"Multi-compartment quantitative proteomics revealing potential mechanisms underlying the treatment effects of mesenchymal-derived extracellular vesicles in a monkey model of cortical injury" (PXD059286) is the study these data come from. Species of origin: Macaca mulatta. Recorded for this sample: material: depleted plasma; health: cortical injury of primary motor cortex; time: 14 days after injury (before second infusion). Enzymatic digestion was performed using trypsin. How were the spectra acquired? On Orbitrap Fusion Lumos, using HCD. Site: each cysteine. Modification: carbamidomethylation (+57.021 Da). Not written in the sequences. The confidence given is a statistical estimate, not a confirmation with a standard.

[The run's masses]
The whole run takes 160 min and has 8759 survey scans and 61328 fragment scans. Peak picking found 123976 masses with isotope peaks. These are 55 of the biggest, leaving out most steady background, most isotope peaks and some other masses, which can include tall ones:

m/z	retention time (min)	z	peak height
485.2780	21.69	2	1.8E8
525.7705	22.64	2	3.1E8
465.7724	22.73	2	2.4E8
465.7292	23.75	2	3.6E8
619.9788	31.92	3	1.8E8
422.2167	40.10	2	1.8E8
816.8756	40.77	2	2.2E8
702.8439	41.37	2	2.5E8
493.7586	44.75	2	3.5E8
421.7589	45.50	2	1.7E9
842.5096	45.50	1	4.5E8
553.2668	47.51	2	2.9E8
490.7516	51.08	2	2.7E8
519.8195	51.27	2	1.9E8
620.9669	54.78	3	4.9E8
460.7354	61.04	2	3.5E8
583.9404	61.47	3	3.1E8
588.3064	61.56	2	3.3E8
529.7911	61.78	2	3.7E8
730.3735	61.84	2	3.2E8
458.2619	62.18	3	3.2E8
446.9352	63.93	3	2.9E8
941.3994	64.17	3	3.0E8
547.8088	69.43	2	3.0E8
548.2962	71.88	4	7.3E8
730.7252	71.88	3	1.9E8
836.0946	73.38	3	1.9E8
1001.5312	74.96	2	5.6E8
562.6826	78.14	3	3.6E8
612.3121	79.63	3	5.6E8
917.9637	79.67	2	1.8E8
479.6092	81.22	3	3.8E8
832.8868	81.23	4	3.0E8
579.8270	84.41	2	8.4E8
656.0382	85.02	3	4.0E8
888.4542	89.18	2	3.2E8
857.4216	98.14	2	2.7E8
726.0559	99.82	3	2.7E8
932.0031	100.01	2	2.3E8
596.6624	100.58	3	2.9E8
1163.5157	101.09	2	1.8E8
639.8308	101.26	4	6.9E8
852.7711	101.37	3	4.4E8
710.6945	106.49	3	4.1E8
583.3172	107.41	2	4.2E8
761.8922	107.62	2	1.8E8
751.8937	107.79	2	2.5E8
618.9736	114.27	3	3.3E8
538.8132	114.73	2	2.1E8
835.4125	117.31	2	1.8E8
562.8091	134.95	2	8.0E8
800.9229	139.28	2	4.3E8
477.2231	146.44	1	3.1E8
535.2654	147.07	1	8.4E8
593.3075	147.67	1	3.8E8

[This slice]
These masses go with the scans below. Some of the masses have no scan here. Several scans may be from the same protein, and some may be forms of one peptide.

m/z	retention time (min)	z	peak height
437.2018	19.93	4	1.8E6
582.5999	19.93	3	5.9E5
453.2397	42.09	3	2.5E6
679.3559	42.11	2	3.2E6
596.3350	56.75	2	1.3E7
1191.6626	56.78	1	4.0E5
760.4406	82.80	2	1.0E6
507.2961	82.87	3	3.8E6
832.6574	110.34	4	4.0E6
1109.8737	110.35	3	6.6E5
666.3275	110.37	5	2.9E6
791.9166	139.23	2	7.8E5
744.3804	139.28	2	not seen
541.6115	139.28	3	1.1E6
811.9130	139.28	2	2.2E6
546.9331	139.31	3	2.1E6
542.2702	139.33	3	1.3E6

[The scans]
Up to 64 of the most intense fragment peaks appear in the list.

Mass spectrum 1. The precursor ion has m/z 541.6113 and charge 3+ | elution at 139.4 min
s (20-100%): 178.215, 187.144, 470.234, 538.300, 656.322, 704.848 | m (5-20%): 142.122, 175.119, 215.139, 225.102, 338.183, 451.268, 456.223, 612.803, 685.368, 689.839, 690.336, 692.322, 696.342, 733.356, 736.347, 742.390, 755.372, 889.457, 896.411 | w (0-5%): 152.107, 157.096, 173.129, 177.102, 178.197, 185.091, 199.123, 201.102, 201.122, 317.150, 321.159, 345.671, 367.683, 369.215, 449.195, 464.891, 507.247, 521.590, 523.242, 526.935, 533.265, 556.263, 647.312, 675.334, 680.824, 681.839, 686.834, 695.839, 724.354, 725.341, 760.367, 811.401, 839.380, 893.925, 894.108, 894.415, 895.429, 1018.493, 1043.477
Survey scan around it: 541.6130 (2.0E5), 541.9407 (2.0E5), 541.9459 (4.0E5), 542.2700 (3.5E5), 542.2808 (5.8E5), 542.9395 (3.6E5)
Sequences that fit:
1) ITPSLAEFGFSLYR and a sodium ion in place of a proton (+21.982 Da), position not fixed by the fragments - 90%
From: Alpha-1-antitrypsin (SERPINA1, F6U0C8)
Fragment annotation:
ion	m/z
y12++	704.848
y4+	538.300
a2+	187.144
y11++	656.322
y12+++	470.234
b2+	215.139
y6+	742.390
y5+	685.368
y3+	451.268
y2+	338.183
y10++	612.803
y1+	175.119
y7+	889.457
y13++	755.372
y12-NH3++	696.342
y12-H2O++	695.839
int SL-CO	173.129
int PS	185.091
y9++	556.263
y2-NH3+	321.159
int PSLA	369.215
y11-H2O++	647.312
int SL	201.122
int PS-CO	157.096

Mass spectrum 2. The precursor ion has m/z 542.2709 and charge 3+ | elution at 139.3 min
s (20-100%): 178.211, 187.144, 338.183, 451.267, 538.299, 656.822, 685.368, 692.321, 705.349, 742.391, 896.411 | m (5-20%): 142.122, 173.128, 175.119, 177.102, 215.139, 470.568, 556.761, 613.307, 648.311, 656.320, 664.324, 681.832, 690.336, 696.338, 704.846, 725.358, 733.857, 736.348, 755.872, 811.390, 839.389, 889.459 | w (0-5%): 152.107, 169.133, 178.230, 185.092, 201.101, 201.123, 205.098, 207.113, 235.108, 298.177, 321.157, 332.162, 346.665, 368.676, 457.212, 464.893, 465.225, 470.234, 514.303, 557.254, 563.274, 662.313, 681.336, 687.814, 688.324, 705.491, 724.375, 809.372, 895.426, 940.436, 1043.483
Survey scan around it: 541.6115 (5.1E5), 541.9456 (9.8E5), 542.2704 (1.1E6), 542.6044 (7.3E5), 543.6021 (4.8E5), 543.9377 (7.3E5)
Against scan 1, this peptide measures about 1.98 Da heavier. The peaks in common include that scan's b2+, y1+, y2+, y3+, y4+, y5+, y6+ and y7+. Shifted by that mass, divided by the ion's charge: that scan's y9++ to 557.254.
Sequences that fit:
1) ITPSLAEFGFSLYR plus an aluminium ion in place of three protons (+23.958 Da), site not determined - 90%
From: Alpha-1-antitrypsin (SERPINA1, F6U0C8)
Fragment annotation:
ion	m/z
y4+	538.299
a2+	187.144
y6+	742.391
y2+	338.183
y3+	451.267
y5+	685.368
b2+	215.139
b7+	736.348
y1+	175.119
y7+	889.459
y11-H2O++	648.311
y6-NH3+	725.358
y2-NH3+	321.157
b9+	940.436
int PSL	298.177
y6-H2O+	724.375
y9++	557.254

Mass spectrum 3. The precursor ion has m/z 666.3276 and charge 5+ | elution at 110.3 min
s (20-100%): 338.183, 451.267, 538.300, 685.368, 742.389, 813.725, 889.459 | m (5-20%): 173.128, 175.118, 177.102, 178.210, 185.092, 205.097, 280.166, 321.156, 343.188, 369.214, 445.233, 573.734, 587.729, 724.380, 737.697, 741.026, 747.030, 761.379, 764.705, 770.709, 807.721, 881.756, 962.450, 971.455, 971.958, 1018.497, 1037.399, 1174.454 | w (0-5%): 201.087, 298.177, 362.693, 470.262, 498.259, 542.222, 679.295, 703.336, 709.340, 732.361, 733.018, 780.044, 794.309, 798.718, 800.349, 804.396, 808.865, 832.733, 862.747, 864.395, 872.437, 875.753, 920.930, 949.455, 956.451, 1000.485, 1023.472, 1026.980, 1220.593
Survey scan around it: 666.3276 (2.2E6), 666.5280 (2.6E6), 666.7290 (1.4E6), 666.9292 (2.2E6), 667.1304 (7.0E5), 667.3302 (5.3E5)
Relative to scan 2, this peptide measures about 1702.81 Da heavier. Recurring here: scan 2's y1+, y2+, y3+, y4+, y5+, y6+ and y7+.
Sequences that fit:
1) TDTSHHDQDHPTLNKITPSLAEFGFSLYR - 99%
From: Alpha-1-antitrypsin (SERPINA1, F6U0C8)
Fragment annotation:
ion	m/z
y4+	538.300
y6+	742.389
y5+	685.368
b22+++	813.725
y3+	451.267
y2+	338.183
y7+	889.459
b21+++	770.709
int FG-CO	177.102
b10+	1174.454
b24+++	881.756
b20+++	747.030
y1+	175.118
b9+	1037.399
y5++	343.188
y8+	1018.497
b17++ M+1	971.958
y7++	445.233
b10++	587.729
b17-H2O++	962.450
int FG	205.097
int PSLA	369.214
int PSL-H2O	280.166
y6-H2O+	724.380
int PS	185.092
b17++	971.455
y2-NH3+	321.156
b19+++	709.340
b15++	864.395
int AE	201.087
y8-H2O+	1000.485
b16++	920.930
int PSL	298.177
b14++	800.349
int PSLAE	498.259
b23+++	862.747
b7+	794.309
b5+	542.222
y6-H2O++	362.693
y7-NH3+	872.437

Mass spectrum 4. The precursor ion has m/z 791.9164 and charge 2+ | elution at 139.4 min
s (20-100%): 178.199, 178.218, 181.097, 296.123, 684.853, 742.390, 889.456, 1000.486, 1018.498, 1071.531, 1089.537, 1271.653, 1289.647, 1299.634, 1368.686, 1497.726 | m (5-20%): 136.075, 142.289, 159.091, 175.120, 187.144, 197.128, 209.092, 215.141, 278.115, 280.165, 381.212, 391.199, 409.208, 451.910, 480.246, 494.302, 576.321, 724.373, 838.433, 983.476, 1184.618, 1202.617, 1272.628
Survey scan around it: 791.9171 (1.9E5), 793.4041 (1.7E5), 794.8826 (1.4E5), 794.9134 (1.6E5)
Compared with scan 1, the neutral mass is about 39.99 Da lighter. Recurring here: that scan's b2+, y1+, y6+ and y7+. Moved by the same mass, divided by the ion's charge: that scan's y12++ to 684.853.
Sequences that fit:
1) ITPS[-18.0106]LAEFGFSLYR - 85%
From: Alpha-1-antitrypsin (SERPINA1, F6U0C8)
Fragment annotation:
ion	m/z
y9+	1089.537
y8+	1018.498
y7+	889.456
y12+	1368.686
y8-H2O+	1000.486
y6+	742.390
y12++	684.853
y9-H2O+	1071.531
y11+	1271.653
y10+	1202.617
int PS[-18.0106]LAE	480.246
imm(Y)	136.075
y10-H2O+	1184.618
y1+	175.120
int PS[-18.0106]L	280.165
b2-H2O+	197.128
b5+	494.302
y6-H2O+	724.373
b4+	381.212
a2+	187.144
b2+	215.141

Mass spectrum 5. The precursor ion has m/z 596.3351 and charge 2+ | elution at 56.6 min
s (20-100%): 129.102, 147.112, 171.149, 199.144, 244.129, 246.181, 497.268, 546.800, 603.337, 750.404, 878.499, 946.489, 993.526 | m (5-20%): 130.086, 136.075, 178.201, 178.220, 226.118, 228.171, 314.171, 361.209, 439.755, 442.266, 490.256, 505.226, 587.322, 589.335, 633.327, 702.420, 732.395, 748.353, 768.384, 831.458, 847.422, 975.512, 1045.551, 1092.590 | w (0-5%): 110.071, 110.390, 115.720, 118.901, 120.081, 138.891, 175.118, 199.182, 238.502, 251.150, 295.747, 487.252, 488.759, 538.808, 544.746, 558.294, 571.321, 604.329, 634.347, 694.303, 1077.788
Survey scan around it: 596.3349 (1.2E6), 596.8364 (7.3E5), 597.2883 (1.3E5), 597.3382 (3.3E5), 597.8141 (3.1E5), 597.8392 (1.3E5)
Sequences that fit:
1) VVDKFLEDVK - 99%
From: Alpha-1-antitrypsin (SERPINA1, F6U0C8)
Fragment annotation:
ion	m/z
y8+	993.526
y2+	246.181
a2+	171.149
y6+	750.404
y1-H2O+	129.102
y1+	147.112
b8+	946.489
int DK	244.129
y9++	546.800
y5+	603.337
b2+	199.144
y8++	497.268
y7+	878.499
y1-NH3+	130.086
b5+	589.335
b3+	314.171
y3+	361.209
y4+	490.256
y9+	1092.590
b4+	442.266
b9+	1045.551
y6-H2O+	732.395
y2-H2O+	228.171
b7+	831.458
b6+	702.420
y8-H2O+	975.512
int FLED	505.226
y7++	439.755
b5-H2O+	571.321
y8-NH3++	488.759
imm(F)	120.081

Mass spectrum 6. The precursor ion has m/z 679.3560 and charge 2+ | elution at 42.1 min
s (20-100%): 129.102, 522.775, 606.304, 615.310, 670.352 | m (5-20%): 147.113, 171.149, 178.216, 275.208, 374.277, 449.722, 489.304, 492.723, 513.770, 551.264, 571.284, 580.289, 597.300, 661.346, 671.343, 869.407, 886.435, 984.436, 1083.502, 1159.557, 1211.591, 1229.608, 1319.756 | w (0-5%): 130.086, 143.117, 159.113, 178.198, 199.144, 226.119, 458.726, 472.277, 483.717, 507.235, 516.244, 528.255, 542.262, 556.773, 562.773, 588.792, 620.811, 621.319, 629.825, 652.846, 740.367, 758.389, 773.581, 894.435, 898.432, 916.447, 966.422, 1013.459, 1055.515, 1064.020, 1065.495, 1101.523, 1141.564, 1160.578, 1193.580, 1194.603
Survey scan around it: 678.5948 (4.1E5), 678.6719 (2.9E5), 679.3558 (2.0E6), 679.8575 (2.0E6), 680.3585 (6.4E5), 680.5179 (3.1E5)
Relative to scan 5, this peptide measures about 166.04 Da heavier. Shared peaks include that scan's b2+ and y1+. Shifted by that mass, divided by the ion's charge: scan 5's b9+ to 1211.591 (b10+ here), y6+ to 916.447 (y7+ here), y7++ to 522.775 (y8++ here), y8++ to 580.289 (y9++ here), y9++ to 629.825 (y10++ here).
Sequences that fit:
1) VVDKFLEDVKK and a calcium ion in place of two protons (+37.947 Da), position not fixed by the fragments - 90%
From: Alpha-1-antitrypsin (SERPINA1, F6U0C8)
Fragment annotation:
ion	m/z
precursor-H2O++	670.352
b10++	606.304
y8++	522.775
y1-H2O+	129.102
b10-H2O++	597.300
b8+	984.436
a2+	171.149
y9++	580.289
y1+	147.113
y2+	275.208
b10+	1211.591
y8-H2O++	513.770
b9+	1083.502
y7-H2O++	449.722
b8++	492.723
y9-H2O++	571.284
y3+	374.277
b7+	869.407
y4+	489.304
y10++	629.825
y7++	458.726
a9+	1055.515
y1-NH3+	130.086
b10-H2O+	1193.580
y9-H2O+	1141.564
b8-H2O+	966.422
y7+	916.447
b9-H2O+	1065.495
b2+	199.144
y4-NH3+	472.277
y10-H2O++	620.811
y7-H2O+	898.432
b9++	542.262
b8-H2O++	483.717

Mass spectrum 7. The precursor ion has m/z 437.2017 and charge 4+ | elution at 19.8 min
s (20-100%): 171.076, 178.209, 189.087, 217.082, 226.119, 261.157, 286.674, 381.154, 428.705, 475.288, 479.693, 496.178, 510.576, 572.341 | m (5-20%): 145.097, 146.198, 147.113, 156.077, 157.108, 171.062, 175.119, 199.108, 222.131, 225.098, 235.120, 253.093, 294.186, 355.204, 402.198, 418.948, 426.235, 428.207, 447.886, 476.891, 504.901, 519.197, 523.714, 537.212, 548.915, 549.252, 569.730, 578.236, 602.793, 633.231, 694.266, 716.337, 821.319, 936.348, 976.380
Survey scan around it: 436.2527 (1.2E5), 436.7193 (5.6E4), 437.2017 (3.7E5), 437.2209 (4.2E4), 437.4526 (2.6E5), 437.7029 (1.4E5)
Sequences that fit:
1) TDTSHHDQDHPTLNK - 99%
From: Alpha-1-antitrypsin (SERPINA1, F6U0C8)
Fragment annotation:
ion	m/z
y5+	572.341
a2+	189.087
b2+	217.082
y5++	286.674
y4+	475.288
y2+	261.157
y13+++	510.576
int HDQD	496.178
int HDQ	381.154
int SH	225.098
y10++	602.793
y14+++ M+1	549.252
y6++	355.204
y1+	147.113
y14+++	548.915
y10+++	402.198
b9++	519.197
y12+++	476.891
int PTLN	426.235
int HP	235.120
int PT	199.108
int HD	253.093
y11+++	447.886

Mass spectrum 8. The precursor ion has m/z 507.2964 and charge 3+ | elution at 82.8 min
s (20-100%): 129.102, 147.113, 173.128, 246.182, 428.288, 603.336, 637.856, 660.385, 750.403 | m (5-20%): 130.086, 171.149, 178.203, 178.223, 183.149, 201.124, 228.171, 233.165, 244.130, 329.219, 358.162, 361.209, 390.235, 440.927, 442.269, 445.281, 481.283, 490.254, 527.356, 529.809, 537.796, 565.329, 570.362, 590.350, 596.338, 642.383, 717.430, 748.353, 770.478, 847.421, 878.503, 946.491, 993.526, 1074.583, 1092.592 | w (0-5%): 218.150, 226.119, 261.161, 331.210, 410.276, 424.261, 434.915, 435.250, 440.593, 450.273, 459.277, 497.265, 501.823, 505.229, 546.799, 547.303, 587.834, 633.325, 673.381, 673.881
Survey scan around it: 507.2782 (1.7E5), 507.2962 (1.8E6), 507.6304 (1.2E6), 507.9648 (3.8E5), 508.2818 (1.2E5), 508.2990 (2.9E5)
Compared with scan 5, the neutral mass is about 328.21 Da heavier. Recurring here: scan 5's y4+, y5+, y6+, y7+, y8+, y8++, y9+ and y9++. Shifted by that mass: that scan's b2+ to 527.356 (b5+ here), b3+ to 642.383 (b6+ here), b4+ to 770.478 (b7+ here).
Sequences that fit:
1) SLKVVDKFLEDVK - 99%
From: Alpha-1-antitrypsin (SERPINA1, F6U0C8)
Fragment annotation:
ion	m/z
y1-H2O+	129.102
y2+	246.182
a2+	173.128
y5+	603.336
y1+	147.113
y6+	750.403
y11++	660.385
b11++	637.856
b4+	428.288
y4+	490.254
y10++	596.338
y1-NH3+	130.086
b6+	642.383
b2+	201.124
y8+	993.526
y9-H2O+	1074.583
y9-H2O++	537.796
y2-H2O+	228.171
b5+	527.356
int KVVD	442.269
y9+	1092.592
b7+	770.478
y7+	878.503
int LED	358.162
y3+	361.209
y11+++ M+1	440.927
b3+	329.219
int DK	244.130
int FL-CO	233.165
y9++ M+1	547.303
y9++	546.799
y11+++	440.593
b4-H2O+	410.276
b8++	459.277
int FLED	505.229
int FL	261.161
y8++	497.265
b8-H2O++	450.273

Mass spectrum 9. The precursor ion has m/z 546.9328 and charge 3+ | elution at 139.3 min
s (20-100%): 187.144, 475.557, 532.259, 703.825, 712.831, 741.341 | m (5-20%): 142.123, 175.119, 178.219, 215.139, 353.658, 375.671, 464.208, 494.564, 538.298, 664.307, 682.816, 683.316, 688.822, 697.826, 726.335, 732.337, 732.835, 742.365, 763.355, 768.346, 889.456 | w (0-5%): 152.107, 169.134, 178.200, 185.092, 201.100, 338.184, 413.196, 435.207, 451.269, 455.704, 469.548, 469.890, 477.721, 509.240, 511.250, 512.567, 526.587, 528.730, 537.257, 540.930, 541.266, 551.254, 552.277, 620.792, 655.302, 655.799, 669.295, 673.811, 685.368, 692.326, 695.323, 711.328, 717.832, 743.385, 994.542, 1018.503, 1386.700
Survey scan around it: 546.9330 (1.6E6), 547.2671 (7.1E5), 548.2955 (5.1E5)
Against scan 2, the neutral mass is about 13.99 Da heavier. Shared peaks include scan 2's b2+, y1+, y2+, y3+, y4+, y5+ and y7+.
Sequences that fit:
1) ITPSLAEFGFSLYR + a calcium ion in place of two protons (+37.947 Da) (site open) - 90%
From: Alpha-1-antitrypsin (SERPINA1, F6U0C8)
Fragment annotation:
ion	m/z
y12++	712.831
y12+++	475.557
a2+	187.144
y12-H2O++	703.825
b2+	215.139
y13++	763.355
y4+	538.298
y11++	664.307
b7-H2O+	732.337
y7+	889.456
y1+	175.119
precursor-NH3+++	541.266
y11-NH3++	655.799
y5+	685.368
y3+	451.269
y13+++	509.240
y11-H2O++	655.302
precursor-H2O+++	540.930
int PS	185.092
y10++	620.792
y2+	338.184
y8++	528.730

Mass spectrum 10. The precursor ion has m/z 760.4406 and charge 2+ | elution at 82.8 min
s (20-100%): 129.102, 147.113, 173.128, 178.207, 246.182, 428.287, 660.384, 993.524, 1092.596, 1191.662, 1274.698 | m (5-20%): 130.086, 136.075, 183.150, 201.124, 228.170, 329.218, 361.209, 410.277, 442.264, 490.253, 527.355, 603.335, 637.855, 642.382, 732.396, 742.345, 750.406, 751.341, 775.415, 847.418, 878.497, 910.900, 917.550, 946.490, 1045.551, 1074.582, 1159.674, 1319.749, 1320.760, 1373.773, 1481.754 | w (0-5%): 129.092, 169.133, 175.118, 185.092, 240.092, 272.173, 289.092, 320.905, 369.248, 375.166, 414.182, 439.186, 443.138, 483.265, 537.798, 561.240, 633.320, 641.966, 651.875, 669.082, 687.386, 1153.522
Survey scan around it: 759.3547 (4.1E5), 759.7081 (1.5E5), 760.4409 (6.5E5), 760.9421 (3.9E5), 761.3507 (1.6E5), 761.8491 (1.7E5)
The same neutral mass as scan 8, at another charge and at about the same time. Recurring here: scan 8's y3+, y4+, y5+, y6+, y7+, y8+, y9+ and y11++.
Sequences that fit:
1) SLKVVDKFLEDVK - 99%
From: Alpha-1-antitrypsin (SERPINA1, F6U0C8)
Fragment annotation:
ion	m/z
y1-H2O+	129.102
y9+	1092.596
b4+	428.287
y10+	1191.662
y2+	246.182
b11+	1274.698
y11++	660.384
y8+	993.524
a2+	173.128
y1+	147.113
y7+	878.497
y6+	750.406
b5+	527.355
y9-H2O+	1074.582
b11++	637.855
b4-H2O+	410.277
y11+ M+1	1320.760
b3+	329.218
b6+	642.382
b8+	917.550
y4+	490.253
y1-NH3+	130.086
b12+	1373.773
y5+	603.335
y3+	361.209
y6-H2O+	732.396
y11+	1319.749
y2-H2O+	228.170
b10+	1159.674
b2+	201.124
int KVVD	442.264
b12++	687.386
y9-H2O++	537.798
y11-NH3++	651.875

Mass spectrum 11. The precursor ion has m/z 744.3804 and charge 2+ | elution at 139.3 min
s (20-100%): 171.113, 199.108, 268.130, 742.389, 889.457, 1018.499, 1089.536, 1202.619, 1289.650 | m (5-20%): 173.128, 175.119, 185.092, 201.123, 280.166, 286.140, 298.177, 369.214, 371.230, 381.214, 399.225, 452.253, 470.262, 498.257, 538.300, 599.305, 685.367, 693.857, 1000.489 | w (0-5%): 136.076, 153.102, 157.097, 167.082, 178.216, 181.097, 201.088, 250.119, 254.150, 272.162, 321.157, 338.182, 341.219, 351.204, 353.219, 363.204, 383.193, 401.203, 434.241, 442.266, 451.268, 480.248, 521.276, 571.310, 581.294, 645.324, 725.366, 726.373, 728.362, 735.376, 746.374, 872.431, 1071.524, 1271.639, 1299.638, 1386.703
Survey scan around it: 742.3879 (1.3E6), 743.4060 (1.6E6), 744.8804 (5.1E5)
Relative to scan 3, the neutral mass is about 1839.86 Da lighter. The peaks in common include scan 3's y1+, y2+, y3+, y4+, y5+, y6+, y7+ and y8+.
Sequences that fit:
1) TPSLAEFGFSLYR - 99%
From: Alpha-1-antitrypsin (SERPINA1, F6U0C8)
Fragment annotation:
ion	m/z
y9+	1089.536
y8+	1018.499
y7+	889.457
y11+	1289.650
y6+	742.389
y10+	1202.619
b2+	199.108
b3-H2O+	268.130
a2+	171.113
b3+	286.140
b4-H2O+	381.214
int PS	185.092
int SL-CO	173.128
y12++	693.857
y1+	175.119
int PSL-H2O	280.166
a4+	371.230
b4+	399.225
y4+	538.300
int PSL	298.177
y5+	685.367
b5+	470.262
b5-H2O+	452.253
int PSLA	369.214
int SL	201.123
b6+	599.305
int PSLAE	498.257
y8-H2O+	1000.489
y2+	338.182
precursor-H2O++	735.376
int PS-H2O	167.082
y11-H2O+	1271.639
b6-H2O+	581.294
int SLA	272.162
y9-H2O+	1071.524
y2-NH3+	321.157
y12+	1386.703
int PS-CO	157.097
y3-NH3+	434.241
a5+	442.266
int AE	201.088
y3+	451.268
int SLA-H2O	254.150
a6+	571.310
b7-H2O+	728.362
int SLAE	401.203
y4-NH3+	521.276
y6-NH3+	725.366
imm(Y)	136.076
int PSLAEF	645.324
b2-H2O+	181.097
y7-NH3+	872.431
b7+	746.374

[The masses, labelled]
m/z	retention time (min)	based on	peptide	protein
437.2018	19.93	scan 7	TDTSHHDQDHPTLNK	SERPINA1
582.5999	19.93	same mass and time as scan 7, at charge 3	TDTSHHDQDHPTLNK	SERPINA1
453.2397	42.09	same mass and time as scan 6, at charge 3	VVDKFLEDVKK plus a calcium ion in place of two protons (+37.947 Da), site not determined	SERPINA1
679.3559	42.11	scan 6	VVDKFLEDVKK + a calcium ion in place of two protons (+37.947 Da) (site open)	SERPINA1
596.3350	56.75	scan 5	VVDKFLEDVK	SERPINA1
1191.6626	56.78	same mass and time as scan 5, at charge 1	VVDKFLEDVK	SERPINA1
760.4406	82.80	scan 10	SLKVVDKFLEDVK	SERPINA1
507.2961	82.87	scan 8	SLKVVDKFLEDVK	SERPINA1
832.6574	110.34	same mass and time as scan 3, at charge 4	TDTSHHDQDHPTLNKITPSLAEFGFSLYR	SERPINA1
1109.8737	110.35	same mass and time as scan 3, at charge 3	TDTSHHDQDHPTLNKITPSLAEFGFSLYR	SERPINA1
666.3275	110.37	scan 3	TDTSHHDQDHPTLNKITPSLAEFGFSLYR	SERPINA1
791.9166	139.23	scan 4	ITPS[-18.0106]LAEFGFSLYR	SERPINA1
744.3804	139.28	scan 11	TPSLAEFGFSLYR	SERPINA1
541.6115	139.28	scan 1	ITPSLAEFGFSLYR with a sodium ion in place of a proton (+21.982 Da) (unlocalised)	SERPINA1
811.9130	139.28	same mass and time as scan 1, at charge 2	ITPSLAEFGFSLYR, carrying a sodium ion in place of a proton (+21.982 Da) at an undetermined site	SERPINA1
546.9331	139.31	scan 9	ITPSLAEFGFSLYR with a calcium ion in place of two protons (+37.947 Da) (unlocalised)	SERPINA1
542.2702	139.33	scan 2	ITPSLAEFGFSLYR, carrying an aluminium ion in place of three protons (+23.958 Da) at an undetermined site	SERPINA1

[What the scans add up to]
- Scans 1, 2, 3, 4, 5, 6, 7, 8, 9, 10 and 11: 7 peptides of Alpha-1-antitrypsin (SERPINA1, F6U0C8). These scans cover residues 75-103 and 187-200 of its 458 residues.